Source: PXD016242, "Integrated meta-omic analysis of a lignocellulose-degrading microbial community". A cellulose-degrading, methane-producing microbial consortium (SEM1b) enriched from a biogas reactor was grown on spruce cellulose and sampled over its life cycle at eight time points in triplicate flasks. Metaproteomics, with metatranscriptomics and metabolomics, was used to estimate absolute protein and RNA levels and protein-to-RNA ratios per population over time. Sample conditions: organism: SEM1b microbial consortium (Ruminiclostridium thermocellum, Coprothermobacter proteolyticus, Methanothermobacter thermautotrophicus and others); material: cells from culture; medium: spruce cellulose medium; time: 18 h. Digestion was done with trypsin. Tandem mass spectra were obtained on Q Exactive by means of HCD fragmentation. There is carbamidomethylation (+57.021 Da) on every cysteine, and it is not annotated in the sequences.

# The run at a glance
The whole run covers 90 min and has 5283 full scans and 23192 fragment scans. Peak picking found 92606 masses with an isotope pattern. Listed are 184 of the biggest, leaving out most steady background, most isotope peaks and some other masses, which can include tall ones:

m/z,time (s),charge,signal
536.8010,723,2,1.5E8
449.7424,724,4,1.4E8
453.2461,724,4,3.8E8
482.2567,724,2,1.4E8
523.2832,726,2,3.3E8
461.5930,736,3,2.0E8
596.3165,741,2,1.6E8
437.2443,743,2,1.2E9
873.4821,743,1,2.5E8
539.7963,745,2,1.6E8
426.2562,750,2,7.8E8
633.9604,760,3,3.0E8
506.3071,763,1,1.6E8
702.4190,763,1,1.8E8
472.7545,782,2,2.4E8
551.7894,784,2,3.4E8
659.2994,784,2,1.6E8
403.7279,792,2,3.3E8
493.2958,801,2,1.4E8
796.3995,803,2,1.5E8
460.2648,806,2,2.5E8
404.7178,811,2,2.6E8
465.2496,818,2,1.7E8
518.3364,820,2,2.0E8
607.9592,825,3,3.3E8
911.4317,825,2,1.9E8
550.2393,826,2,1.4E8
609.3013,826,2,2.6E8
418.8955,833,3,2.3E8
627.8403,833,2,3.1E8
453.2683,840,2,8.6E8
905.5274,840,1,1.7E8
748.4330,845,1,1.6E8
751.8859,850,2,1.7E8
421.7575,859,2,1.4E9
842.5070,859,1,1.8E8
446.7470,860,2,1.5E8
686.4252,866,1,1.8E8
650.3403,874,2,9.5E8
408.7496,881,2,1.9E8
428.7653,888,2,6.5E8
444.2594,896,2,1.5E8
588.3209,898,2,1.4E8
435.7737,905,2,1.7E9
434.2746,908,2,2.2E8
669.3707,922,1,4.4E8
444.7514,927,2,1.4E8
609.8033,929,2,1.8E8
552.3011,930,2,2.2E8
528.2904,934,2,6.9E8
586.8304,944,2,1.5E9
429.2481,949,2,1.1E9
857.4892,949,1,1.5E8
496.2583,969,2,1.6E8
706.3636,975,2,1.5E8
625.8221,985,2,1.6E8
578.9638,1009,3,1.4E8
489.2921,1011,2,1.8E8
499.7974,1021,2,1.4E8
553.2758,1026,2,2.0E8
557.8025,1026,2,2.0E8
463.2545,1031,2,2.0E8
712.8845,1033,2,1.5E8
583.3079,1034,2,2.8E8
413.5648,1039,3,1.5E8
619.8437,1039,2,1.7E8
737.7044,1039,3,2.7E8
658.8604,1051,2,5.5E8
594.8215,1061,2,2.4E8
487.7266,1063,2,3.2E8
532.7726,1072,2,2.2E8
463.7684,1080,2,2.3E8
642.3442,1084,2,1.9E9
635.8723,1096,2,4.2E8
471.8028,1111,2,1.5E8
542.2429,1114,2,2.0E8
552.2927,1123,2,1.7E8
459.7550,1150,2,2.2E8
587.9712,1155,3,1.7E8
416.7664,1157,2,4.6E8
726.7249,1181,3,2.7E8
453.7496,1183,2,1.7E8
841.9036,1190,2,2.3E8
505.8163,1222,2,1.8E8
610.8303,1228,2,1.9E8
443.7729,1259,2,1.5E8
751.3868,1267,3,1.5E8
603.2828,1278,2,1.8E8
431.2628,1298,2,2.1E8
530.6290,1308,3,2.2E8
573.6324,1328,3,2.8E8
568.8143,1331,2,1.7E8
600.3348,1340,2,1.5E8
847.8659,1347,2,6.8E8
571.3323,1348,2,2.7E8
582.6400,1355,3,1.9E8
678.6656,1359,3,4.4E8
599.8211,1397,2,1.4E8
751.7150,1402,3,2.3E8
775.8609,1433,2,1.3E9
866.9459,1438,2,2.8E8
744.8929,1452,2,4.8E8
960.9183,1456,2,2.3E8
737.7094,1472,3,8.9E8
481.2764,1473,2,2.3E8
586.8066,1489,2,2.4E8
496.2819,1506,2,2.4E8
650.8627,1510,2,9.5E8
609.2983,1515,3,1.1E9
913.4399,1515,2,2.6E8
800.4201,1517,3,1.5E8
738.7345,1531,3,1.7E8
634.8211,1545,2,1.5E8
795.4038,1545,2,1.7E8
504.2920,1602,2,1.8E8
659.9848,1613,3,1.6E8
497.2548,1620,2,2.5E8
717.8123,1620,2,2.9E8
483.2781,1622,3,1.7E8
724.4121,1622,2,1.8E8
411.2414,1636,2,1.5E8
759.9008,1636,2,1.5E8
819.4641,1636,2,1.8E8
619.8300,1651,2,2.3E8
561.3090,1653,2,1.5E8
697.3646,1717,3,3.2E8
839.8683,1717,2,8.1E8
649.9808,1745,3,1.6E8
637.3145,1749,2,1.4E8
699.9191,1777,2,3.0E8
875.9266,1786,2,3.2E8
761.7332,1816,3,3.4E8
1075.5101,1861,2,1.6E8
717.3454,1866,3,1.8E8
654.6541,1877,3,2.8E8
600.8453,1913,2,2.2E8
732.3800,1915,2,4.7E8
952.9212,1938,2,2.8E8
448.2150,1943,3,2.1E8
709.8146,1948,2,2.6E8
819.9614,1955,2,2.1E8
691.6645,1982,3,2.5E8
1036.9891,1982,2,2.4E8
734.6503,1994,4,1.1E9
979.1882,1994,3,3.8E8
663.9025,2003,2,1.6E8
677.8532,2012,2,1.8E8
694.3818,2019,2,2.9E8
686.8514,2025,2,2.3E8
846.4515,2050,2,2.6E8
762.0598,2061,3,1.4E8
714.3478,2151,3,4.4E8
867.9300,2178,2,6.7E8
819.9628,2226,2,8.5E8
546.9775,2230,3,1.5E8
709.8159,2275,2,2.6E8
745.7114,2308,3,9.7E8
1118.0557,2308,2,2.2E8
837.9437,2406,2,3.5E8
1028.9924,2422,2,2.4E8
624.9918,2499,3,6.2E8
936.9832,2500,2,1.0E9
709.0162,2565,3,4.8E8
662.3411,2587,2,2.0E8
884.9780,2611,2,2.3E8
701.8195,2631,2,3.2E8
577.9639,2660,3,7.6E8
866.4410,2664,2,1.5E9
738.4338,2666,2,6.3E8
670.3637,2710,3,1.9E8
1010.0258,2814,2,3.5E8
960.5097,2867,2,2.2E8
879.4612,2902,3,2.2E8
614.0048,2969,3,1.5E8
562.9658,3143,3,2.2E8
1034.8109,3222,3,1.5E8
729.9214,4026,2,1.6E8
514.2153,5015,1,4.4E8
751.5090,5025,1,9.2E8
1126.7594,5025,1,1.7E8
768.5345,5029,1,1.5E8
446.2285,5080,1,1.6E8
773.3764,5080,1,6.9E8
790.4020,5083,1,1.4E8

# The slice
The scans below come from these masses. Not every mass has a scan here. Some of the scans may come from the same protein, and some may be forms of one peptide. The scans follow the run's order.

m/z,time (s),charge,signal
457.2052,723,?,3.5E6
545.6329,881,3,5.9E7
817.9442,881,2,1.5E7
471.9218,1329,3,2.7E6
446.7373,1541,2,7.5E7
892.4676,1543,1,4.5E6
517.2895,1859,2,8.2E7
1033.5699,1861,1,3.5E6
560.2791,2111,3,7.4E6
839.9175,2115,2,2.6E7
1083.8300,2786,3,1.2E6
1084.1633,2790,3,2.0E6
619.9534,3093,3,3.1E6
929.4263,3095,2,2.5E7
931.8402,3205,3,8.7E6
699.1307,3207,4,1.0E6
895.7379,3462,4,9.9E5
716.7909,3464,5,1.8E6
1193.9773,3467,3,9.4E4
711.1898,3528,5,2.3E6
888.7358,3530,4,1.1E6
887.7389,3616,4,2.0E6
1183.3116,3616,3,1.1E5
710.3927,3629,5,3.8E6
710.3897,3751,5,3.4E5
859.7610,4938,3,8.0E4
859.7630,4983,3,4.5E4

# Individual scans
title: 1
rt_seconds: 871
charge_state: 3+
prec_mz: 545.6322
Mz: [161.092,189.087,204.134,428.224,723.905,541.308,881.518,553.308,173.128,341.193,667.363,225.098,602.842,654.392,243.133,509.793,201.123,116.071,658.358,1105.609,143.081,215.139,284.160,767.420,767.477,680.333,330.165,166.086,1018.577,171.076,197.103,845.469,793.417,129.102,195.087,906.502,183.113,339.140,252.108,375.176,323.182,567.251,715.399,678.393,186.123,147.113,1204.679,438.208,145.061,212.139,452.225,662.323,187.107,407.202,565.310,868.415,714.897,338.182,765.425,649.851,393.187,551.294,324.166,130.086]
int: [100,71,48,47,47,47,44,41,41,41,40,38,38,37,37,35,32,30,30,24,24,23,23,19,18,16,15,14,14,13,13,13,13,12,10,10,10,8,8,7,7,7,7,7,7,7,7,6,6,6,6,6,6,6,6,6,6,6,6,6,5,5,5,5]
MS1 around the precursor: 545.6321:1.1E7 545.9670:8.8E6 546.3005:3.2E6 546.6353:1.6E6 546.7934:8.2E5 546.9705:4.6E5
Ions assigned: 129.102 y1-H2O; 130.086 y1-NH3; 147.113 y1; 161.092 a2; 171.076 b2-H2O; 173.128 internal-SL-CO; 183.113 internal-SL-H2O; 186.123 y2-H2O; 187.107 y2-NH3; 189.087 b2; 195.087 internal-HG; 197.103 internal-SH-CO; 201.123 internal-SL; 204.134 y2; 215.139 internal-LE-CO; 225.098 internal-SH; 243.133 internal-LE; 252.108 internal-HN; 284.160 b3-H2O; 323.182 y3-H2O; 324.166 y3-NH3; 330.165 internal-SLE; 338.182 internal-LSH; 339.140 internal-SHN; 341.193 y3; 428.224 y4; 438.208 internal-VSHN; 452.225 internal-SHNL; 509.793 y9++; 541.308 y5; 553.308 y10++; 602.842 y11++; 654.392 y6; 658.358 y12-H2O++; 667.363 y12++; 714.897 y13-H2O++; 715.399 y13-H2O++ 13C; 723.905 y13++; 767.420 y14++; 767.477 y7; 868.415 b8; 881.518 y8; 1018.577 y9; 1105.609 y10; 1204.679 y11
Interpretation: TSLEVSHNLLLSHGK
Confidence: very high, 99%
Next best: none
From: Beta-glucosidase A (bglA, P26208, Acetivibrio thermocellus)

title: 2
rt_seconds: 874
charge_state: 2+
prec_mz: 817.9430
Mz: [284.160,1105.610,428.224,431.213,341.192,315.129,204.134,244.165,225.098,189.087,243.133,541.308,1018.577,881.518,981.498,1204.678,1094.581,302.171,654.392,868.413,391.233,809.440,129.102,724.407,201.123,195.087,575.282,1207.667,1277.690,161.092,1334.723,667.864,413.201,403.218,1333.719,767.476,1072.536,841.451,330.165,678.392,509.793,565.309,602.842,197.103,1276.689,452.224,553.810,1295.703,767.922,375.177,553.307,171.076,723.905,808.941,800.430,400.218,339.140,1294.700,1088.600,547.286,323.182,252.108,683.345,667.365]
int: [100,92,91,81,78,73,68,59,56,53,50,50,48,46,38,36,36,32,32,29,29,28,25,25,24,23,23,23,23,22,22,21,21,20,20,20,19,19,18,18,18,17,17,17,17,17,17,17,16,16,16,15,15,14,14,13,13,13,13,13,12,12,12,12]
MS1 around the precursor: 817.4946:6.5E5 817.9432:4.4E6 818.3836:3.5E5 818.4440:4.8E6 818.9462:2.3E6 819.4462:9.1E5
Same neutral mass as scan 1, at another charge and at about the same time. Shared peaks include scan 1's y9, y9++, y10, y10++, y11, y11++, y12++ and y13++.
Ions assigned: 129.102 y1-H2O; 161.092 a2; 171.076 b2-H2O; 189.087 b2; 195.087 internal-HG; 197.103 internal-SH-CO; 201.123 internal-SL; 204.134 y2; 225.098 internal-SH; 243.133 internal-LE; 252.108 internal-HN; 284.160 b3-H2O; 302.171 b3; 323.182 y3-H2O; 330.165 internal-SLE; 339.140 internal-SHN; 341.192 y3; 403.218 a4; 413.201 b4-H2O; 428.224 y4; 431.213 b4; 452.224 internal-SHNL; 509.793 y9++; 541.308 y5; 553.307 y10++; 553.810 y10++ 13C; 602.842 y11++; 654.392 y6; 667.365 y12++; 723.905 y13++; 724.407 y13++ 13C; 767.476 y7; 808.941 precursor-H2O++; 809.440 precursor-H2O++ 13C; 868.413 b8; 881.518 y8; 981.498 b9; 1018.577 y9; 1094.581 b10; 1105.610 y10; 1204.678 y11; 1207.667 b11; 1276.689 b12-H2O; 1277.690 b12-H2O 13C; 1294.700 b12; 1295.703 b12 13C; 1333.719 y12; 1334.723 y12 13C
Interpretation: TSLEVSHNLLLSHGK
Confidence: very high, 99%
Next best: none
From: Beta-glucosidase A (bglA, P26208, Acetivibrio thermocellus)

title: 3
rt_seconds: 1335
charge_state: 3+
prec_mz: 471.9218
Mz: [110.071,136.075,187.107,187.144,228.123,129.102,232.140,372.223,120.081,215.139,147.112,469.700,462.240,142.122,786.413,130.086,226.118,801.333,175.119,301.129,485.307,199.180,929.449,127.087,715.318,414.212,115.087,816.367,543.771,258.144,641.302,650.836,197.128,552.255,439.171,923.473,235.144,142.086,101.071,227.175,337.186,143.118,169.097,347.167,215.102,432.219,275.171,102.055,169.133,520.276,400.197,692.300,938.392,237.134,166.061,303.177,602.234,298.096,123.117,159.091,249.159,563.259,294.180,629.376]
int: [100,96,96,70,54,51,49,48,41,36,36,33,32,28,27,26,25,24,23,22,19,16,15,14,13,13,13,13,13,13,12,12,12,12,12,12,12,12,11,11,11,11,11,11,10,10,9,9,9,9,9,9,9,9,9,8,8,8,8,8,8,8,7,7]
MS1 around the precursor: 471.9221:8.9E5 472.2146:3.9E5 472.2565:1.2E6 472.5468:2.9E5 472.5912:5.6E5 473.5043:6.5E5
Ions assigned: 101.071 Q immonium; 110.071 H immonium; 129.102 y1-H2O; 130.086 y1-NH3; 136.075 Y immonium; 147.112 y1; 159.091 W immonium; 187.144 a2; 197.128 b2-H2O; 215.139 b2; 226.118 internal-PQ; 258.144 y2-NH3; 275.171 y2; 301.129 internal-YH; 372.223 y3; 414.212 internal-LYH; 439.171 internal-HWD; 462.240 y7++; 485.307 y4; 543.771 y8++; 552.255 internal-HWDL; 602.234 internal-YHWD; 650.836 y10++; 786.413 y6; 923.473 y7; 929.449 b7
Interpretation: ITLYHWDLPQK
Confidence: very high, 99%
Next best: none
From: Beta-glucosidase A (bglA, P26208, Acetivibrio thermocellus)

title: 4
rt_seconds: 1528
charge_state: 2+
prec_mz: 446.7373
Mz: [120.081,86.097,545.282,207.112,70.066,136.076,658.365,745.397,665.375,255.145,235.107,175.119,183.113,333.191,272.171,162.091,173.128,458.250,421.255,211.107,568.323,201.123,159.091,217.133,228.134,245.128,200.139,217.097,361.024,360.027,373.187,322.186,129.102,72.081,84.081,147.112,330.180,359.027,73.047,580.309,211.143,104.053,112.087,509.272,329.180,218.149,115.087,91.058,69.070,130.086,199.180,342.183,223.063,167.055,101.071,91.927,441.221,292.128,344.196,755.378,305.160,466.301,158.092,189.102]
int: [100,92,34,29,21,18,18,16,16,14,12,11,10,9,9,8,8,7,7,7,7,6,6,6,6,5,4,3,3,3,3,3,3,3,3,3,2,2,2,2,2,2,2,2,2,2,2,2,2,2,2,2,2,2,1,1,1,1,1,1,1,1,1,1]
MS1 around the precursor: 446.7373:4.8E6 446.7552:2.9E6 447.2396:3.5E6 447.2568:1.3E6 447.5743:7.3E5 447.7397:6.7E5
Ions assigned: 70.066 P immonium; 86.097 L/I immonium; 112.087 R-NH3 immonium; 120.081 F immonium; 158.092 y1-NH3; 159.091 W immonium; 173.128 internal-SI-CO; 175.119 y1; 183.113 internal-SI-H2O; 201.123 internal-SI; 207.112 a2; 217.097 b2-H2O; 235.107 b2; 255.145 y2-NH3; 272.171 y2; 330.180 b3-H2O; 441.221 y3-NH3; 458.250 y3; 545.282 y4; 658.365 y5; 745.397 y6
Interpretation: FSISWPR
Confidence: very high, 99%
Next best: none
From: Beta-glucosidase A (bglA, P26208, Acetivibrio thermocellus)

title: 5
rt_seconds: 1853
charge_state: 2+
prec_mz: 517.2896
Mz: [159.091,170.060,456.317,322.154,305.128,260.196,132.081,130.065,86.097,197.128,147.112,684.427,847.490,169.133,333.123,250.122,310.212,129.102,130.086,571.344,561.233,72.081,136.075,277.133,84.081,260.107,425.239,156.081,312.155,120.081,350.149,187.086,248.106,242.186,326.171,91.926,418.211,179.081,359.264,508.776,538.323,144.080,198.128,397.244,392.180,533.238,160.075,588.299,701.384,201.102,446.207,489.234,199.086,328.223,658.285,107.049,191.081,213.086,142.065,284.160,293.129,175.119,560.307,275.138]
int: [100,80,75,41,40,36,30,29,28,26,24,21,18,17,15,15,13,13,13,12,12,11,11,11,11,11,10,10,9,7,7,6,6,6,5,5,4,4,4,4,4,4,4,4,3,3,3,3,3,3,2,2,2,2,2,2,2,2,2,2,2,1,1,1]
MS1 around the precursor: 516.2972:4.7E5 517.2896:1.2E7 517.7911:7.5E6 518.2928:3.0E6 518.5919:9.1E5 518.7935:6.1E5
Ions assigned: 72.081 V immonium; 84.081 K-NH3 immonium; 86.097 L/I immonium; 129.102 y1-H2O; 130.086 y1-NH3; 136.075 Y immonium; 147.112 y1; 159.091 W immonium; 169.133 internal-PV-CO; 197.128 internal-PV; 213.086 internal-DP; 242.186 y2-H2O; 260.196 y2; 310.212 internal-PVL; 312.155 internal-DPV; 322.154 a2; 326.171 internal-LDP; 350.149 b2; 359.264 y3; 392.180 internal-YLD; 425.239 internal-LDPV; 456.317 y4; 489.234 internal-YLDP; 508.776 precursor-NH3++; 571.344 y5; 684.427 y6; 847.490 y7
Interpretation: WYLDPVLK
Confidence: very high, 99%
Next best: none
From: Beta-glucosidase A (bglA, P26208, Acetivibrio thermocellus)

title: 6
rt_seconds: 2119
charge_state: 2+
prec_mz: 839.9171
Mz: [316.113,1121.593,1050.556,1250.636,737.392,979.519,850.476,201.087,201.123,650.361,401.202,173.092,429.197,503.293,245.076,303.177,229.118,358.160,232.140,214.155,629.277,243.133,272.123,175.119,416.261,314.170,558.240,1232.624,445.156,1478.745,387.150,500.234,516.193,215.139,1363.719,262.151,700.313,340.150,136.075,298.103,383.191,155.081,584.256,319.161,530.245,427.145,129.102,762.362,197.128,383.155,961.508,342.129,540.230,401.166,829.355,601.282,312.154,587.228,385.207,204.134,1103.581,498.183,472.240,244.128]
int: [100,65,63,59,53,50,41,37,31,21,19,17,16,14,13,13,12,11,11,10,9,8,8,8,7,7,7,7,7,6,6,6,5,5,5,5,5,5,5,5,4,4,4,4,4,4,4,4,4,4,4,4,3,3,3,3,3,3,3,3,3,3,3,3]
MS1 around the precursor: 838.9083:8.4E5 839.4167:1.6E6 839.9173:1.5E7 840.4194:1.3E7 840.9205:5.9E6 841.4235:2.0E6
Ions assigned: 173.092 a2; 175.119 y1; 201.087 b2; 201.123 internal-LS; 215.139 internal-IE-CO; 229.118 internal-DI; 232.140 y2; 243.133 internal-IE; 245.076 internal-ED; 272.123 internal-EAA; 298.103 b3-H2O; 303.177 y3; 314.170 internal-IEA; 316.113 b3; 340.150 internal-EDI-H2O; 358.160 internal-EDI; 385.207 internal-IEAA; 401.166 internal-EAAE; 401.202 a4; 416.261 y4; 429.197 b4; 503.293 y5; 530.245 a5; 540.230 b5-H2O; 558.240 b5; 601.282 a6; 629.277 b6; 650.361 y6; 700.313 b7; 737.392 y7; 829.355 b8; 850.476 y8; 961.508 y9-H2O; 979.519 y9; 1050.556 y10; 1103.581 y11-H2O; 1121.593 y11; 1232.624 y12-H2O; 1250.636 y12; 1363.719 y13; 1478.745 y14
Interpretation: AEDIEAAELSFSLAGR
Confidence: very high, 99%
Next best: none
From: Beta-glucosidase A (bglA, P26208, Acetivibrio thermocellus)

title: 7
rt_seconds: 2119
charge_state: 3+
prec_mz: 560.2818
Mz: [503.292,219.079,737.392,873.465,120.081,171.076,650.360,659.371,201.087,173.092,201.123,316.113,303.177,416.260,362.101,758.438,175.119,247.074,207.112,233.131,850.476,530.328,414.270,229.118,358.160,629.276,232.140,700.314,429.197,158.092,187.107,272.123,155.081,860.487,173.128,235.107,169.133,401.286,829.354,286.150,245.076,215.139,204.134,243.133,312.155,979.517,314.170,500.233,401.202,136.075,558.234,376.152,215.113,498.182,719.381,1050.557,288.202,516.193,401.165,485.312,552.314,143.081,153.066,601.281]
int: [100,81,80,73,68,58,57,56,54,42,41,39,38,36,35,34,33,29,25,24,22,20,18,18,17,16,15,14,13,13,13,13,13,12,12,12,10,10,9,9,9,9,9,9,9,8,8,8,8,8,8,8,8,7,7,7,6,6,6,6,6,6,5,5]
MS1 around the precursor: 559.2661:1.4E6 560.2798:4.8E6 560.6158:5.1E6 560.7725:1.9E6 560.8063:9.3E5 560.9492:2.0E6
The same neutral mass as scan 6, at another charge and at about the same time. Shared peaks include that scan's y3, y4, y5, y6, y7, y8, y9 and y10.
Ions assigned: 120.081 F immonium; 143.081 internal-AA; 158.092 y1-NH3; 173.092 a2; 173.128 internal-LS-CO; 175.119 y1; 201.087 b2; 201.123 internal-LS; 207.112 internal-SF-CO; 215.113 y2-NH3; 215.139 internal-IE-CO; 229.118 internal-DI; 232.140 y2; 235.107 internal-SF; 243.133 internal-IE; 245.076 internal-ED; 272.123 internal-EAA; 286.150 y3-NH3; 303.177 y3; 314.170 internal-IEA; 316.113 b3; 358.160 internal-EDI; 401.165 internal-EAAE; 401.202 a4; 416.260 y4; 429.197 b4; 503.292 y5; 558.234 b5; 601.281 a6; 629.276 b6; 650.360 y6; 700.314 b7; 719.381 y7-H2O; 737.392 y7; 829.354 b8; 850.476 y8; 979.517 y9; 1050.557 y10
Interpretation: AEDIEAAELSFSLAGR
Confidence: very high, 99%
Next best: none
From: Beta-glucosidase A (bglA, P26208, Acetivibrio thermocellus)

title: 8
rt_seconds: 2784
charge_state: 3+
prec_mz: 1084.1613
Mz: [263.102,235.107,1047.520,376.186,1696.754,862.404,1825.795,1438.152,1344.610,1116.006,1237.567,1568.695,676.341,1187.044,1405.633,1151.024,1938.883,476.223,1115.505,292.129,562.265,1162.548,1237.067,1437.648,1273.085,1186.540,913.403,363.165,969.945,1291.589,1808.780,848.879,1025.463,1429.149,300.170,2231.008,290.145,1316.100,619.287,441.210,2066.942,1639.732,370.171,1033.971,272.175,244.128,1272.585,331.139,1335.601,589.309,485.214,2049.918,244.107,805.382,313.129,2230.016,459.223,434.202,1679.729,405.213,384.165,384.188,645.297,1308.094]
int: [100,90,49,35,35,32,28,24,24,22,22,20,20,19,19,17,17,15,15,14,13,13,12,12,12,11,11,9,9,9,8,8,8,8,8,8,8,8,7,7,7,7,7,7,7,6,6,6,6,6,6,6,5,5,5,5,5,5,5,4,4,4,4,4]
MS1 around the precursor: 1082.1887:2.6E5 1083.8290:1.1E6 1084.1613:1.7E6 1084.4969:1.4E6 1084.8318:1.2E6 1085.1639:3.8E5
Ions assigned: 235.107 a2; 244.107 internal-WG; 244.128 internal-ATA; 263.102 b2; 272.175 internal-IW-CO; 290.145 y2; 292.129 internal-YQ; 300.170 internal-IW; 313.129 internal-WGS-H2O; 331.139 internal-WGS; 363.165 internal-AYQ; 376.186 b3; 405.213 internal-YQI; 434.202 internal-AAYQ; 476.223 y3; 562.265 b4; 589.309 y4; 619.287 b5; 676.341 y5; 805.382 y6; 848.879 y15++; 862.404 y7; 913.403 y16++; 969.945 y17++; 1025.463 y18-NH3++; 1033.971 y18++; 1047.520 y9; 1115.505 y19++; 1116.006 y19++ 13C; 1151.024 y20++; 1162.548 y10; 1186.540 y21++; 1187.044 y21++ 13C; 1237.067 y22++; 1237.567 y22++ 13C; 1272.585 y23++; 1273.085 y23++ 13C; 1291.589 y11; 1316.100 y24++; 1335.601 y25-H2O++; 1344.610 y25++; 1405.633 y12; 1429.149 y26-NH3++; 1437.648 y26++; 1438.152 y26++ 13C; 1568.695 y13; 1639.732 y14; 1679.729 y15-NH3; 1696.754 y15; 1808.780 y16-NH3; 1825.795 y16; 1938.883 y17; 2049.918 y18-NH3; 2066.942 y18; 2230.016 y19; 2231.008 y19 13C
Interpretation: DFIWGSATAAYQIEGAYNEDGKGESIWDR selected as M+1
Confidence: very high, 99%
Next best: none
From: Beta-glucosidase A (bglA, P26208, Acetivibrio thermocellus)

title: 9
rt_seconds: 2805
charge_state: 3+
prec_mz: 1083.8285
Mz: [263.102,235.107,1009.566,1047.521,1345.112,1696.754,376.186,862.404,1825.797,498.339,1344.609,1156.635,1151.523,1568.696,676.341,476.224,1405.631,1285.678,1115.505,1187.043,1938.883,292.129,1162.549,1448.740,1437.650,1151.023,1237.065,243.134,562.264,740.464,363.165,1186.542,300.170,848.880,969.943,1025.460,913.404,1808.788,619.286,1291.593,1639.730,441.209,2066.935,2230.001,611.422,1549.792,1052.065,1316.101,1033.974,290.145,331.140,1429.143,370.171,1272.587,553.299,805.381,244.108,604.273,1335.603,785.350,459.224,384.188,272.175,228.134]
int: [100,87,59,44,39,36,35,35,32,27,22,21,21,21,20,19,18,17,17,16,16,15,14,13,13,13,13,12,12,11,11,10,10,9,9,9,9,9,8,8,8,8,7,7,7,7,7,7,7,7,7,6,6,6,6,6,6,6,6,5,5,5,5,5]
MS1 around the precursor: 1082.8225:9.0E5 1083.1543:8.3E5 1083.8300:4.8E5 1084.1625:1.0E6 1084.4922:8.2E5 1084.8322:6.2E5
Ions assigned: 235.107 a2; 243.134 internal-IE; 244.108 internal-WG; 263.102 b2; 272.175 internal-IW-CO; 290.145 y2; 292.129 internal-YQ; 300.170 internal-IW; 331.140 internal-WGS; 363.165 internal-AYQ; 376.186 b3; 476.224 y3; 562.264 b4; 619.286 b5; 676.341 y5; 805.381 y6; 848.880 y15++; 862.404 y7; 913.404 y16++; 969.943 y17++; 1025.460 y18-NH3++; 1033.974 y18++; 1047.521 y9; 1115.505 y19++; 1151.023 y20++; 1151.523 y20++ 13C; 1162.549 y10; 1186.542 y21++; 1187.043 y21++ 13C; 1237.065 y22++; 1272.587 y23++; 1291.593 y11; 1316.101 y24++; 1335.603 y25-H2O++; 1344.609 y25++; 1345.112 y25++ 13C; 1405.631 y12; 1429.143 y26-NH3++; 1437.650 y26++; 1568.696 y13; 1639.730 y14; 1696.754 y15; 1825.797 y16; 1938.883 y17; 2066.935 y18; 2230.001 y19
Interpretation: DFIWGSATAAYQIEGAYNEDGKGESIWDR
Confidence: very high, 99%
Next best: none
From: Beta-glucosidase A (bglA, P26208, Acetivibrio thermocellus)

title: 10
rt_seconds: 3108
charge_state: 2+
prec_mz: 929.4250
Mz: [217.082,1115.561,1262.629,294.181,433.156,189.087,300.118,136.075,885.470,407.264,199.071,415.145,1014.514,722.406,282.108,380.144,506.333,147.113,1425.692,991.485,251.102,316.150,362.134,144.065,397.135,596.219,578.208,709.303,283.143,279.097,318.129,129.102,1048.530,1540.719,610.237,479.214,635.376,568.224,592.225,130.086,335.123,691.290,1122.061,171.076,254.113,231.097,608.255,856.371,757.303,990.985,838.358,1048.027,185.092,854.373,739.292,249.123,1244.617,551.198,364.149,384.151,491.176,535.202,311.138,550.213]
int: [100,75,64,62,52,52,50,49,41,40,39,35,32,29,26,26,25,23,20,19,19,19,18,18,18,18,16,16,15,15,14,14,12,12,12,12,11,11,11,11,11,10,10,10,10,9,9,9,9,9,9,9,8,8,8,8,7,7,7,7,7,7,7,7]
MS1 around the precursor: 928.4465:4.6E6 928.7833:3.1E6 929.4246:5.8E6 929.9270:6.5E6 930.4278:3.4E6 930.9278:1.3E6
Ions assigned: 129.102 y1-H2O; 130.086 y1-NH3; 136.075 Y immonium; 147.113 y1; 189.087 a2; 199.071 b2-H2O; 217.082 b2; 231.097 internal-TE; 249.123 internal-FT; 251.102 internal-YS; 279.097 internal-DY; 283.143 internal-YF-CO; 294.181 y2; 300.118 b3-H2O; 311.138 internal-YF; 316.150 internal-SEV; 318.129 b3; 362.134 internal-TDY-H2O; 380.144 internal-TDY; 407.264 y3; 415.145 b4-H2O; 433.156 b4; 479.214 internal-YSEV; 506.333 y4; 568.224 a5; 578.208 b5-H2O; 596.219 b5; 635.376 y5; 722.406 y6; 885.470 y7; 1014.514 y8; 1115.561 y9; 1244.617 y10-H2O; 1262.629 y10; 1425.692 y11; 1540.719 y12
Interpretation: DTTDYFTEYSEVIFK
Confidence: very high, 99%
Next best: none
From: Beta-glucosidase A (bglA, P26208, Acetivibrio thermocellus)

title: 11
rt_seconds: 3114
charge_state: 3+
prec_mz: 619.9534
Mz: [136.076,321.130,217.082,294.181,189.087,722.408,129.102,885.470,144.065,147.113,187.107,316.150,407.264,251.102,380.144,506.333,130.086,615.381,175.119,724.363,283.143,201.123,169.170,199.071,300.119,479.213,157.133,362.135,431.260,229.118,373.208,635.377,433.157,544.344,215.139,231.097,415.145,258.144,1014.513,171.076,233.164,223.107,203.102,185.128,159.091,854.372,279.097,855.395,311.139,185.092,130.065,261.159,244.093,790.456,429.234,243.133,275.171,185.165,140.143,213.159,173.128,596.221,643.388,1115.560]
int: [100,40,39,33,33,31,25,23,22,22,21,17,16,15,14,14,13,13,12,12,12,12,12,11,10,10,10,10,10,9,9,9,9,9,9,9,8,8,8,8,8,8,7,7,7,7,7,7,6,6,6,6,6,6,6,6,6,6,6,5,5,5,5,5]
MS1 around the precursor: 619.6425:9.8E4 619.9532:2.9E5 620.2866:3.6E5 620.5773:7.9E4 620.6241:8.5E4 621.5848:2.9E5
The same neutral mass as scan 10, at another charge and at about the same time. Shared peaks include scan 10's y2, y3, y4, y5, y6, y7, y8 and y9.
Ions assigned: 129.102 y1-H2O; 130.086 y1-NH3; 136.076 Y immonium; 147.113 y1; 185.092 internal-TT-H2O; 185.165 internal-VI-CO; 189.087 a2; 199.071 b2-H2O; 201.123 internal-EV-CO; 203.102 internal-TT; 213.159 internal-VI; 217.082 b2; 223.107 internal-YS-CO; 229.118 internal-EV; 231.097 internal-TE; 233.164 internal-IF-CO; 251.102 internal-YS; 261.159 internal-IF; 279.097 internal-DY; 283.143 internal-YF-CO; 294.181 y2; 300.119 b3-H2O; 311.139 internal-YF; 316.150 internal-SEV; 362.135 internal-TDY-H2O; 380.144 internal-TDY; 407.264 y3; 415.145 b4-H2O; 429.234 internal-SEVI; 433.157 b4; 479.213 internal-YSEV; 506.333 y4; 596.221 b5; 635.377 y5; 722.408 y6; 885.470 y7; 1014.513 y8; 1115.560 y9
Interpretation: DTTDYFTEYSEVIFK
Confidence: very high, 99%
Next best: none
From: Beta-glucosidase A (bglA, P26208, Acetivibrio thermocellus)

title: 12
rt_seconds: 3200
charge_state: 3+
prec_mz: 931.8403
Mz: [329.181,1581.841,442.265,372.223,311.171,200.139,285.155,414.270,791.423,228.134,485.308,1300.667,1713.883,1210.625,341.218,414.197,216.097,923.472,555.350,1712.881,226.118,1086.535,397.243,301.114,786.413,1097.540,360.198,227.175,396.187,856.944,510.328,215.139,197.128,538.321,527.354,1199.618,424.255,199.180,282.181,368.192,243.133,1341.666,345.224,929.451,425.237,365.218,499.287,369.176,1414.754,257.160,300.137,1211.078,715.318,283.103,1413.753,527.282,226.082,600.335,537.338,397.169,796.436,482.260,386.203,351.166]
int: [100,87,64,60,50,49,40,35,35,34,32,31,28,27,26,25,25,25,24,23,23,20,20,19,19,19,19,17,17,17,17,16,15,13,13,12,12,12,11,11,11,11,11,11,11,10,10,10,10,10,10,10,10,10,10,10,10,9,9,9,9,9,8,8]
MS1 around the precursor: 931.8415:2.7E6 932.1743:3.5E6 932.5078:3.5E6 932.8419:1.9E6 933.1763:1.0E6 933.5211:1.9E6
Relative to scan 3, the neutral mass is about 1379.76 Da heavier. Recurring here: scan 3's b2, y3, y4, y6 and y7.
Ions assigned: 197.128 b2-H2O; 199.180 internal-LL-CO; 200.139 internal-NL-CO; 215.139 b2; 216.097 internal-TN; 226.118 internal-PQ; 227.175 internal-LL; 228.134 internal-NL; 243.133 internal-LE; 257.160 y2-H2O; 282.181 internal-PAI; 283.103 internal-ENG-H2O; 285.155 internal-NGI; 300.137 internal-MPA; 301.114 internal-ENG; 311.171 b3-H2O; 329.181 b3; 341.218 internal-NLL; 372.223 y3; 414.197 internal-LENG; 414.270 a4; 424.255 b4-H2O; 425.237 b4-NH3; 442.265 b4; 485.308 y4; 527.354 a5; 537.338 b5-H2O; 538.321 b5-NH3; 555.350 b5; 600.335 y5; 786.413 y6; 791.423 y13++; 856.944 y14++; 923.472 y7; 1086.535 y8; 1199.618 y9; 1300.667 y10; 1413.753 y11; 1414.754 y11 13C; 1581.841 y13; 1712.881 y14; 1713.883 y14 13C
Interpretation: LTNLLLENGIMPAITLYHWDLPQK
Confidence: very high, 99%
Next best: none
From: Beta-glucosidase A (bglA, P26208, Acetivibrio thermocellus)

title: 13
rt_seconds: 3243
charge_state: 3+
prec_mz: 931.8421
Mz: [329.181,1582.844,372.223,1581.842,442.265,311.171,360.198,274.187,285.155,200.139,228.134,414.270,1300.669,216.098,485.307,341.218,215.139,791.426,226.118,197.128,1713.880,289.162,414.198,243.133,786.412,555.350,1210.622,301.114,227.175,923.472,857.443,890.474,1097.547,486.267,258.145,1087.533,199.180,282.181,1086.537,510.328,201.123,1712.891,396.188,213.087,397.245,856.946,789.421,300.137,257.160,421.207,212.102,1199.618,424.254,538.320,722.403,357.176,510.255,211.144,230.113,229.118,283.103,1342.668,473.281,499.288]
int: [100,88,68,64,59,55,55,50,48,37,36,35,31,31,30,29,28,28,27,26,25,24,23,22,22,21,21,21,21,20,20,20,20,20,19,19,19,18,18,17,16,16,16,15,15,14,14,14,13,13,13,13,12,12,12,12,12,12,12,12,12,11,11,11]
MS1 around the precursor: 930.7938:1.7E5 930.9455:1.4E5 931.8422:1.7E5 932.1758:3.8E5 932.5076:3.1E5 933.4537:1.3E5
Same precursor as scan 12. Recurring here: that scan's y7, y8, y9, y10, y13, y13++, y14 and y14++.
Ions assigned: 197.128 b2-H2O; 215.139 b2; 257.160 y2-H2O; 258.145 y2-NH3; 282.181 internal-PAI; 283.103 internal-ENG-H2O; 285.155 internal-NGI; 300.137 internal-MPA; 301.114 internal-ENG; 311.171 b3-H2O; 329.181 b3; 341.218 internal-NLL; 357.176 internal-LEN; 372.223 y3; 414.198 internal-LENG; 414.270 a4; 424.254 b4-H2O; 442.265 b4; 485.307 y4; 538.320 b5-NH3; 555.350 b5; 786.412 y6; 791.426 y13++; 856.946 y14++; 857.443 y14++ 13C; 923.472 y7; 1086.537 y8; 1087.533 y8 13C; 1199.618 y9; 1300.669 y10; 1581.842 y13; 1582.844 y13 13C; 1712.891 y14; 1713.880 y14 13C
Interpretation: LTNLLLENGIMPAITLYHWDLPQK
Confidence: very high, 99%
Next best: none
From: Beta-glucosidase A (bglA, P26208, Acetivibrio thermocellus)

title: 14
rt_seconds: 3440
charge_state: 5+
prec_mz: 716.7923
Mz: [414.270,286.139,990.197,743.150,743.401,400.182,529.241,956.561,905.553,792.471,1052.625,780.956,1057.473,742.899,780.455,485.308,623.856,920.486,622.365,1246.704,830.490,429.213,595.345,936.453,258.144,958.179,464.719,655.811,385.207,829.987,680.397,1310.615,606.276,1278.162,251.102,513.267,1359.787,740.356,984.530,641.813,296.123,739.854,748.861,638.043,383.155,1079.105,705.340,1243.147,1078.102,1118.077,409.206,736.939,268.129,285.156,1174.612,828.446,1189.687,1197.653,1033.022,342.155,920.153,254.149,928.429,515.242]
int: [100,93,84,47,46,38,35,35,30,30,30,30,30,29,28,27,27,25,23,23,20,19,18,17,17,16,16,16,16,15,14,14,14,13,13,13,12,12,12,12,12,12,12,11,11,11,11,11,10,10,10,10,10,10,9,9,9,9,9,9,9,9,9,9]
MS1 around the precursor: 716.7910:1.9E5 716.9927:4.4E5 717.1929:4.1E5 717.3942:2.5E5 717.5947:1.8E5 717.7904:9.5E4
Ions assigned: 254.149 internal-PGV; 268.129 b3-NH3; 285.156 b3; 286.139 internal-LGD; 342.155 internal-GHF; 383.155 b4-NH3; 385.207 internal-GDIV; 400.182 b4; 414.270 y4; 429.213 internal-PIW[+31.9898]; 485.308 y5; 513.267 b5; 595.345 y11++; 622.365 y6; 623.856 y12++; 638.043 y19+++; 680.397 y13++; 736.939 y14++; 780.455 y15++; 780.956 y15++ 13C; 792.471 y8; 829.987 y16++; 830.490 y16++ 13C; 905.553 y9; 920.153 y25+++; 920.486 y25+++ 13C; 956.561 y19++; 990.197 y27+++; 1052.625 y10; 1078.102 y21++; 1189.687 y11; 1246.704 y12; 1359.787 y13
Interpretation: NLGDIVPIW[+31.9898]FTHNEPGVVSLLGHFLGIHAPGIK
Confidence: moderate, 80%
Next best: none
From: Beta-glucosidase A (bglA, P26208, Acetivibrio thermocellus), if the peptide is right

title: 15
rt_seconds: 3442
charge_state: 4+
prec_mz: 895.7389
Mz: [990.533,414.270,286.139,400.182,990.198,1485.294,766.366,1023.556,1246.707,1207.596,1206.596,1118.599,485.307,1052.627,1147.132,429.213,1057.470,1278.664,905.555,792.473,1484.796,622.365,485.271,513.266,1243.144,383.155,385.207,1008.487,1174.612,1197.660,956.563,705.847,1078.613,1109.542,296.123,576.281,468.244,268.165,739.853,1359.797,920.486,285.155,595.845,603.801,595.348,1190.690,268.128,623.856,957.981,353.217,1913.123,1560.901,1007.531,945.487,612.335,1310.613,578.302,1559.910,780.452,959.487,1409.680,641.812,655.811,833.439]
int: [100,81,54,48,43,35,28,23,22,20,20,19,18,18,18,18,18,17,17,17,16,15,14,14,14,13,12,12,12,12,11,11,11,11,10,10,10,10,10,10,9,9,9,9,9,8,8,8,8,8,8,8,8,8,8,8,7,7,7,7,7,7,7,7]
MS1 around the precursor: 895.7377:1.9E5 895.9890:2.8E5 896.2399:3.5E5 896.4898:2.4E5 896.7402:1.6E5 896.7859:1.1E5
Ions assigned: 268.128 b3-NH3; 268.165 internal-PGI; 285.155 b3; 286.139 internal-LGD; 353.217 internal-PGVV; 383.155 b4-NH3; 385.207 internal-GDIV; 400.182 b4; 414.270 y4; 429.213 internal-PIW[+31.9898]; 485.271 a5; 485.307 y5; 513.266 b5; 576.281 internal-PIW[+31.9898]F; 595.348 y11++; 595.845 y11++ 13C; 612.335 b6; 622.365 y6; 623.856 y12++; 780.452 y15++; 792.473 y8; 905.555 y9; 956.563 y19++; 990.198 y27+++; 990.533 y27+++ 13C; 1052.627 y10; 1246.707 y12; 1359.797 y13; 1484.796 y27++; 1485.294 y27++ 13C; 1559.910 y15; 1560.901 y15 13C
Interpretation: NLGDIVPIW[+31.9898]FTHNEPGVVSLLGHFLGIHAPGIK
Confidence: very low, 35%
Next best: none
From: Beta-glucosidase A (bglA, P26208, Acetivibrio thermocellus), if the peptide is right

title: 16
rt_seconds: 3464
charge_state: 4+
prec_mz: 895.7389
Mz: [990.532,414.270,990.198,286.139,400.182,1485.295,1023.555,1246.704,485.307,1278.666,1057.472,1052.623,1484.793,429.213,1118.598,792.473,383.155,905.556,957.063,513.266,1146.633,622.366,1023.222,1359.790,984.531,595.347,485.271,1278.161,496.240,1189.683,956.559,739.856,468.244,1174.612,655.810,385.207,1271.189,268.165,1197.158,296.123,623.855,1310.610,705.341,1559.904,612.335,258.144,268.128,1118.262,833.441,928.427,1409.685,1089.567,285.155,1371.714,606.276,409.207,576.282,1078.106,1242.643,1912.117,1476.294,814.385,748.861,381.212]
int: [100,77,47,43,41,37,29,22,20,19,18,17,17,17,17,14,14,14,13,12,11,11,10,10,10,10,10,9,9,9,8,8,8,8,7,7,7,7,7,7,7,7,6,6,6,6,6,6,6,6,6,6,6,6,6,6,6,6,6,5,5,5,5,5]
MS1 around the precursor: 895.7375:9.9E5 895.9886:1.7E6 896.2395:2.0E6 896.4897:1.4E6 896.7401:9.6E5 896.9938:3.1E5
Ions assigned: 268.128 b3-NH3; 268.165 internal-PGI; 285.155 b3; 286.139 internal-LGD; 383.155 b4-NH3; 385.207 internal-GDIV; 400.182 b4; 414.270 y4; 429.213 internal-PIW[+31.9898]; 485.271 a5; 485.307 y5; 496.240 b5-NH3; 513.266 b5; 576.282 internal-PIW[+31.9898]F; 595.347 y11++; 612.335 b6; 622.366 y6; 623.855 y12++; 792.473 y8; 814.385 internal-PIW[+31.9898]FTH; 905.556 y9; 956.559 y19++; 957.063 y19++ 13C; 990.198 y27+++; 990.532 y27+++ 13C; 1023.222 y28+++; 1023.555 y28+++ 13C; 1052.623 y10; 1078.106 y21++; 1118.262 y31+++; 1118.598 y31+++ 13C; 1146.633 y22++; 1189.683 y11; 1197.158 y23++; 1246.704 y12; 1359.790 y13; 1484.793 y27++; 1485.295 y27++ 13C; 1559.904 y15; 1912.117 y19
Interpretation: NLGDIVPIW[+31.9898]FTHNEPGVVSLLGHFLGIHAPGIK
Confidence: high, 85%
Next best: none
From: Beta-glucosidase A (bglA, P26208, Acetivibrio thermocellus)

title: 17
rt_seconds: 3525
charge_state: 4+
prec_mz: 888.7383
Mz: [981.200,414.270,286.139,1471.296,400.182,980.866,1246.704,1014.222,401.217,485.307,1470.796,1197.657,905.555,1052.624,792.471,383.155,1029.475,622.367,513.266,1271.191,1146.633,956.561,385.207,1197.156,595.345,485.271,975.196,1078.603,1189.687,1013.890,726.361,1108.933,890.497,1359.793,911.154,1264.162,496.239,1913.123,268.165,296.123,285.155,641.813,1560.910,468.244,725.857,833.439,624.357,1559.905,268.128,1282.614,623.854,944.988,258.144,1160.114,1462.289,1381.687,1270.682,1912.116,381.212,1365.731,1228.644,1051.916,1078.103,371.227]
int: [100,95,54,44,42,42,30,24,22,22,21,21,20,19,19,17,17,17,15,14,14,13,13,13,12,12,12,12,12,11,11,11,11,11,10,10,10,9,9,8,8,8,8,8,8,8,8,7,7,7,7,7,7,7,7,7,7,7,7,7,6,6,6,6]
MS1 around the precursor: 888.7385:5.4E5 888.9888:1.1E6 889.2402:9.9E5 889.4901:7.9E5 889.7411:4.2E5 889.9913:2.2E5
Against scan 16, this peptide measures about 28.00 Da lighter. Shared peaks include scan 16's y12++, y13, y15, y19, y19++, y21++, y22++ and y23++. Shifted by that mass, divided by the ion's charge: scan 16's y27++ to 1470.796, y27+++ to 980.866, y28+++ to 1013.890, y31+++ to 1108.933.
Ions assigned: 268.128 b3-NH3; 268.165 internal-PGI; 285.155 b3; 286.139 internal-LGD; 371.227 internal-SLLG; 383.155 b4-NH3; 385.207 internal-GDIV; 400.182 b4; 401.217 internal-PIW[+3.9949]; 414.270 y4; 485.271 a5; 485.307 y5; 496.239 b5-NH3; 513.266 b5; 595.345 y11++; 622.367 y6; 623.854 y12++; 624.357 y12++ 13C; 792.471 y8; 905.555 y9; 956.561 y19++; 980.866 y27+++; 981.200 y27+++ 13C; 1013.890 y28+++; 1014.222 y28+++ 13C; 1052.624 y10; 1078.103 y21++; 1078.603 y21++ 13C; 1108.933 y31+++; 1146.633 y22++; 1189.687 y11; 1197.156 y23++; 1197.657 y23++ 13C; 1246.704 y12; 1270.682 y24++; 1271.191 y24++ 13C; 1359.793 y13; 1365.731 y25++; 1462.289 y27-NH3++; 1470.796 y27++; 1471.296 y27++ 13C; 1559.905 y15; 1560.910 y15 13C; 1912.116 y19; 1913.123 y19 13C
Interpretation: NLGDIVPIW[+3.9949]FTHNEPGVVSLLGHFLGIHAPGIK
Confidence: high, 90%
Next best: none
From: Beta-glucosidase A (bglA, P26208, Acetivibrio thermocellus)

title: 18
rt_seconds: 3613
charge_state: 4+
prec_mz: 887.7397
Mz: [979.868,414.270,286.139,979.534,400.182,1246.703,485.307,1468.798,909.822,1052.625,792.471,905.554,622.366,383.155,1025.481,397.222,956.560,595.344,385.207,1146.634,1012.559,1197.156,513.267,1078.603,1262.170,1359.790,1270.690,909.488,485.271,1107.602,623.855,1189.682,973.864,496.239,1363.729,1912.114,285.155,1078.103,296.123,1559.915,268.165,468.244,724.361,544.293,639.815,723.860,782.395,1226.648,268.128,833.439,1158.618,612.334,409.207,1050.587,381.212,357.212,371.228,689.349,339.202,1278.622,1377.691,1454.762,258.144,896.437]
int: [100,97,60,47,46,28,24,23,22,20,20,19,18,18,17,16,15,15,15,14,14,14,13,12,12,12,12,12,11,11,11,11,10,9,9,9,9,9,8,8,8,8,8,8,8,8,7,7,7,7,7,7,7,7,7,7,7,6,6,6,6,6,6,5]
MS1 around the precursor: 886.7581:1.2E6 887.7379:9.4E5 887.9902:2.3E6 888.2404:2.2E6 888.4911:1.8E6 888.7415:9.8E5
Compared with scan 17, this peptide measures about 3.99 Da lighter. Shared peaks include that scan's y13, y15, y19, y19++, y21++, y22++, y23++ and y24++. Moved by the same mass, divided by the ion's charge: that scan's y25++ to 1363.729, y27++ to 1468.798, y27+++ to 979.534, y28+++ to 1012.559, y31+++ to 1107.602.
Ions assigned: 268.128 b3-NH3; 268.165 internal-PGI; 285.155 b3; 286.139 internal-LGD; 339.202 internal-APGI; 371.228 internal-SLLG; 383.155 b4-NH3; 385.207 internal-GDIV; 397.222 internal-PIW; 400.182 b4; 414.270 y4; 485.271 a5; 485.307 y5; 496.239 b5-NH3; 513.267 b5; 544.293 internal-PIWF; 595.344 y11++; 612.334 b6; 622.366 y6; 623.855 y12++; 782.395 internal-PIWFTH; 792.471 y8; 905.554 y9; 909.488 y25+++; 909.822 y25+++ 13C; 956.560 y19++; 979.534 y27+++; 979.868 y27+++ 13C; 1012.559 y28+++; 1052.625 y10; 1078.103 y21++; 1078.603 y21++ 13C; 1107.602 y31+++; 1146.634 y22++; 1189.682 y11; 1197.156 y23++; 1246.703 y12; 1262.170 y24-NH3++; 1270.690 y24++; 1359.790 y13; 1363.729 y25++; 1468.798 y27++; 1559.915 y15; 1912.114 y19
Interpretation: NLGDIVPIWFTHNEPGVVSLLGHFLGIHAPGIK
Confidence: very high, 99%
Next best: none
From: Beta-glucosidase A (bglA, P26208, Acetivibrio thermocellus)

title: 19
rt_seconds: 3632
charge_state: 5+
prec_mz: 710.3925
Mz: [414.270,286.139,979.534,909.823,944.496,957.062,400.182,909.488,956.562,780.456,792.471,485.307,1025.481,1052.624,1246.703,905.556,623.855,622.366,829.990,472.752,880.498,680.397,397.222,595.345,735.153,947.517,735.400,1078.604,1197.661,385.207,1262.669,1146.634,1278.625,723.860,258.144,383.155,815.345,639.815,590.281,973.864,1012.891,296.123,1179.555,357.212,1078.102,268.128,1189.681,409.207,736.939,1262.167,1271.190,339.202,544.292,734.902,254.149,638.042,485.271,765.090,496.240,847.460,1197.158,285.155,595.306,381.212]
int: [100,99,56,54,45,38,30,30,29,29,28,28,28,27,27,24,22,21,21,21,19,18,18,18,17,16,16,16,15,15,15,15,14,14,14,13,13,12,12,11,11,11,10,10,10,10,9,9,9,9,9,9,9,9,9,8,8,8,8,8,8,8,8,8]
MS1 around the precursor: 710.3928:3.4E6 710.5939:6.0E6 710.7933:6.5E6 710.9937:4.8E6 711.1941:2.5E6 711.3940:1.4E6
The same neutral mass as scan 18, at another charge and at about the same time. The peaks in common include that scan's y12, y12++, y19++, y21++, y22++, y23++, y25+++ and y27+++.
Ions assigned: 254.149 internal-PGV; 268.128 b3-NH3; 285.155 b3; 286.139 internal-LGD; 339.202 internal-APGI; 383.155 b4-NH3; 385.207 internal-GDIV; 397.222 internal-PIW; 400.182 b4; 414.270 y4; 485.307 y5; 496.240 b5-NH3; 544.292 internal-PIWF; 595.306 b6-NH3; 595.345 y11++; 622.366 y6; 623.855 y12++; 638.042 y19+++; 680.397 y13++; 736.939 y14++; 780.456 y15++; 792.471 y8; 829.990 y16++; 847.460 y24+++; 905.556 y9; 909.488 y25+++; 909.823 y25+++ 13C; 956.562 y19++; 957.062 y19++ 13C; 979.534 y27+++; 1052.624 y10; 1078.102 y21++; 1078.604 y21++ 13C; 1146.634 y22++; 1189.681 y11; 1197.158 y23++; 1197.661 y23++ 13C; 1246.703 y12; 1262.167 y24-NH3++; 1262.669 y24-NH3++ 13C
Interpretation: NLGDIVPIWFTHNEPGVVSLLGHFLGIHAPGIK
Confidence: very high, 99%
Next best: none
From: Beta-glucosidase A (bglA, P26208, Acetivibrio thermocellus)

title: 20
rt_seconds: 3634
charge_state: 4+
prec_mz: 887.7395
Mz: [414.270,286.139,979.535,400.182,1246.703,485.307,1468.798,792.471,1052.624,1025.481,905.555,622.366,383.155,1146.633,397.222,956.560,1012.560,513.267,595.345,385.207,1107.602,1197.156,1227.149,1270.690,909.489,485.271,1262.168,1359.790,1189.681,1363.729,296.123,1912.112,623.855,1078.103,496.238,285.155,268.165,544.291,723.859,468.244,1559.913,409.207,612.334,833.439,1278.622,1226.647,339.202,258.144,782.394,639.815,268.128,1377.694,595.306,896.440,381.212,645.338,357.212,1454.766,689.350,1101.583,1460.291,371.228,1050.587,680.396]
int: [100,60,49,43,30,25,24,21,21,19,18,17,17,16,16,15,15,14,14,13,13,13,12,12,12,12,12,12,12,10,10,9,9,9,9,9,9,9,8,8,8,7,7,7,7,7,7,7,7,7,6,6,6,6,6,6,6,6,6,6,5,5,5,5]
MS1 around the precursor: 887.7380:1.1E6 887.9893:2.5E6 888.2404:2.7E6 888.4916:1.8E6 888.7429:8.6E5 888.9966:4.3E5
Same precursor as scan 18 and at about the same time. Recurring here: scan 18's y23++, y24++, y25++, y25+++, y27++, y27+++, y28+++ and y31+++.
Ions assigned: 268.128 b3-NH3; 268.165 internal-PGI; 285.155 b3; 286.139 internal-LGD; 339.202 internal-APGI; 371.228 internal-SLLG; 383.155 b4-NH3; 385.207 internal-GDIV; 397.222 internal-PIW; 400.182 b4; 414.270 y4; 485.271 a5; 485.307 y5; 496.238 b5-NH3; 513.267 b5; 544.291 internal-PIWF; 595.306 b6-NH3; 595.345 y11++; 612.334 b6; 622.366 y6; 623.855 y12++; 645.338 internal-PIWFT; 680.396 y13++; 782.394 internal-PIWFTH; 792.471 y8; 905.555 y9; 909.489 y25+++; 956.560 y19++; 979.535 y27+++; 1012.560 y28+++; 1052.624 y10; 1078.103 y21++; 1107.602 y31+++; 1146.633 y22++; 1189.681 y11; 1197.156 y23++; 1246.703 y12; 1262.168 y24-NH3++; 1270.690 y24++; 1359.790 y13; 1363.729 y25++; 1454.766 b27-H2O++; 1460.291 y27-NH3++; 1468.798 y27++; 1559.913 y15; 1912.112 y19
Interpretation: NLGDIVPIWFTHNEPGVVSLLGHFLGIHAPGIK
Confidence: very high, 99%
Next best: none
From: Beta-glucosidase A (bglA, P26208, Acetivibrio thermocellus)

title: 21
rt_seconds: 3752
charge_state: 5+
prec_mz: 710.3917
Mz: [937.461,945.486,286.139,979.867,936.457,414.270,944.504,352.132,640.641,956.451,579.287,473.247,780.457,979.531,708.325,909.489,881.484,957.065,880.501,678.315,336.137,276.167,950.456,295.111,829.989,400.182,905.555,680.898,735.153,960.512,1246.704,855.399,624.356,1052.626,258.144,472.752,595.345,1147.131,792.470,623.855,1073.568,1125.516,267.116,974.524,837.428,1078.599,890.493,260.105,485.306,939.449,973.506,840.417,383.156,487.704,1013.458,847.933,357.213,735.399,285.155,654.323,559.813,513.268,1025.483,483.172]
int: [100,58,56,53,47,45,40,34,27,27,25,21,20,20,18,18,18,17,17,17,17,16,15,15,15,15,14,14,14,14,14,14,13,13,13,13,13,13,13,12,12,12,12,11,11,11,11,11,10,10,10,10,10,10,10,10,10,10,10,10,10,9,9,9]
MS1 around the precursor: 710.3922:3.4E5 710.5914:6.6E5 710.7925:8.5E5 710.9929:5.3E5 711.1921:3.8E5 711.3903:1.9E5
Same precursor as scan 19, but 2 min later. Shared peaks include that scan's y10, y11++, y12, y12++, y15++, y16++, y25+++ and y27+++.
Ions assigned: 285.155 b3; 286.139 internal-LGD; 383.156 b4-NH3; 400.182 b4; 414.270 y4; 485.306 y5; 513.268 b5; 595.345 y11++; 623.855 y12++; 624.356 y12++ 13C; 780.457 y15++; 792.470 y8; 829.989 y16++; 905.555 y9; 909.489 y25+++; 945.486 b17++; 979.531 y27+++; 979.867 y27+++ 13C; 1052.626 y10; 1246.704 y12
Interpretation: NLGDIVPIWFTHNEPGVVSLLGHFLGIHAPGIK
Confidence: high, 90%
Next best: none
From: Beta-glucosidase A (bglA, P26208, Acetivibrio thermocellus)

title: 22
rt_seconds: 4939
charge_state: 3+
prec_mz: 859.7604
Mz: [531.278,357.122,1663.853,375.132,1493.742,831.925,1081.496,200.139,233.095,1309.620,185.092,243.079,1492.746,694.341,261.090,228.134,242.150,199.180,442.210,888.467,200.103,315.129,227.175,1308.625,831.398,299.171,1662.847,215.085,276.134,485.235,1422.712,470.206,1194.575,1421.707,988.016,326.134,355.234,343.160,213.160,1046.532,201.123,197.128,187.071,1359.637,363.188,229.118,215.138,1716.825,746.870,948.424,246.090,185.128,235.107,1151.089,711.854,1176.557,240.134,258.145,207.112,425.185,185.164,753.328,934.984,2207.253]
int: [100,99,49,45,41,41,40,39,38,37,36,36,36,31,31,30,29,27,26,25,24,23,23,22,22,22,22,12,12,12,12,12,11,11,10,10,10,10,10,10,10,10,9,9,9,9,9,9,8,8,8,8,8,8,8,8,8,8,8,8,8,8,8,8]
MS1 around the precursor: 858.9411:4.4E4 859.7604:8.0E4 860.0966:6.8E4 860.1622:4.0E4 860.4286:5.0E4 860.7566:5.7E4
Ions assigned: 185.128 internal-IA; 187.071 internal-DA; 200.103 internal-AQ; 200.139 internal-NI-CO; 201.123 internal-LS; 228.134 internal-NI; 229.118 internal-ID; 233.095 a2; 242.150 internal-QI; 243.079 b2-H2O; 246.090 internal-MN; 258.145 y2-H2O; 261.090 b2; 299.171 internal-QIG; 315.129 internal-DAQ; 343.160 internal-NID; 355.234 internal-IGIA; 357.122 b3-H2O; 363.188 y3; 375.132 b3; 470.206 b4-H2O; 531.278 y5; 694.341 y6; 746.870 y13++; 831.398 y7; 831.925 y15++; 888.467 y16++; 988.016 y18++; 1081.496 y9; 1176.557 y10-H2O; 1194.575 y10; 1308.625 y11; 1421.707 y12; 1422.712 y12 13C; 1492.746 y13; 1493.742 y13 13C; 1662.847 y15
Interpretation: EMNIDAQIGIALNLSYHYPASEK
Confidence: very high, 99%
Next best: none
From: Beta-glucosidase A (bglA, P26208, Acetivibrio thermocellus)

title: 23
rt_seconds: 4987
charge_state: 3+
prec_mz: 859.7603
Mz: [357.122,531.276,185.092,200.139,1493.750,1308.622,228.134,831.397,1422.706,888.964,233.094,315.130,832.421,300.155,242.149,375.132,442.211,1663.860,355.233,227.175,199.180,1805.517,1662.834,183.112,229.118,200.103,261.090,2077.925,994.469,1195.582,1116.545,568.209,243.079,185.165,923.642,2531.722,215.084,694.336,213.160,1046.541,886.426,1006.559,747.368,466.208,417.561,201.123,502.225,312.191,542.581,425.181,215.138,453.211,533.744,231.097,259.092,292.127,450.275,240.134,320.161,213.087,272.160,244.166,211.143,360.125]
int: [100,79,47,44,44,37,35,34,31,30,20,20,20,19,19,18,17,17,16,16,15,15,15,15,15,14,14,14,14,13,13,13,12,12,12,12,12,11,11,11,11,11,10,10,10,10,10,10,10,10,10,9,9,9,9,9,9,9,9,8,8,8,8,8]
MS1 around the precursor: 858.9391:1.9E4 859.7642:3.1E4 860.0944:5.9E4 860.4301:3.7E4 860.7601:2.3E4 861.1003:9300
The same precursor as scan 22. Recurring here: that scan's b2, b3, y5, y6, y7, y11 and y15.
Ions assigned: 233.094 a2; 242.149 internal-GIA; 243.079 b2-H2O; 261.090 b2; 300.155 internal-IDA; 315.130 internal-DAQ; 355.233 internal-IGIA; 357.122 b3-H2O; 375.132 b3; 531.276 y5; 694.336 y6; 831.397 y7; 994.469 y8; 1308.622 y11; 1662.834 y15
Interpretation: EMNIDAQIGIALNLSYHYPASEK
Confidence: high, 90%
Next best: none
From: Beta-glucosidase A (bglA, P26208, Acetivibrio thermocellus)

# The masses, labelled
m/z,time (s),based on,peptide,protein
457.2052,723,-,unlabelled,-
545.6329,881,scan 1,TSLEVSHNLLLSHGK,bglA
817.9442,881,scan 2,TSLEVSHNLLLSHGK,bglA
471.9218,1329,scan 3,ITLYHWDLPQK,bglA
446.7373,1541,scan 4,FSISWPR,bglA
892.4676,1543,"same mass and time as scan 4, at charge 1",FSISWPR,bglA
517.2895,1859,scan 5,WYLDPVLK,bglA
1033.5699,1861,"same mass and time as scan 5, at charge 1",WYLDPVLK,bglA
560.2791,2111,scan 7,AEDIEAAELSFSLAGR,bglA
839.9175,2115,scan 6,AEDIEAAELSFSLAGR,bglA
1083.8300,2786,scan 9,DFIWGSATAAYQIEGAYNEDGKGESIWDR,bglA
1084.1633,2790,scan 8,DFIWGSATAAYQIEGAYNEDGKGESIWDR selected as M+1,bglA
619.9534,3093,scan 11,DTTDYFTEYSEVIFK,bglA
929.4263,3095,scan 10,DTTDYFTEYSEVIFK,bglA
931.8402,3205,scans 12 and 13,LTNLLLENGIMPAITLYHWDLPQK,bglA
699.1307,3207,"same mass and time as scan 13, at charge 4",LTNLLLENGIMPAITLYHWDLPQK,bglA
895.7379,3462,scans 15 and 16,NLGDIVPIW[+31.9898]FTHNEPGVVSLLGHFLGIHAPGIK,bglA
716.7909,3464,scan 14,NLGDIVPIW[+31.9898]FTHNEPGVVSLLGHFLGIHAPGIK (uncertain),"bglA, if the peptide is right"
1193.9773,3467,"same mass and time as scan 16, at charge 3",NLGDIVPIW[+31.9898]FTHNEPGVVSLLGHFLGIHAPGIK,bglA
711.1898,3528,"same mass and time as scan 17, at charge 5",NLGDIVPIW[+3.9949]FTHNEPGVVSLLGHFLGIHAPGIK,bglA
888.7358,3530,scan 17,NLGDIVPIW[+3.9949]FTHNEPGVVSLLGHFLGIHAPGIK,bglA
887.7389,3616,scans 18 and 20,NLGDIVPIWFTHNEPGVVSLLGHFLGIHAPGIK,bglA
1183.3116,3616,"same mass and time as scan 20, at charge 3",NLGDIVPIWFTHNEPGVVSLLGHFLGIHAPGIK,bglA
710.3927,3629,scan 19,NLGDIVPIWFTHNEPGVVSLLGHFLGIHAPGIK,bglA
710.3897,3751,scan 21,NLGDIVPIWFTHNEPGVVSLLGHFLGIHAPGIK,bglA
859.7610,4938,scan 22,EMNIDAQIGIALNLSYHYPASEK,bglA
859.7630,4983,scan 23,EMNIDAQIGIALNLSYHYPASEK,bglA

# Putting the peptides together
- Scans 1, 2, 3, 4, 5, 6, 7, 8, 9, 10, 11, 12, 13, 16, 17, 18, 19, 20, 21, 22 and 23: 10 peptides of Beta-glucosidase A (bglA, P26208, Acetivibrio thermocellus). These scans cover residues 9-37, 78-84, 104-127, 138-185, 189-203 and 210-256 of its 448 residues. Scans 14 and 15 may belong here too.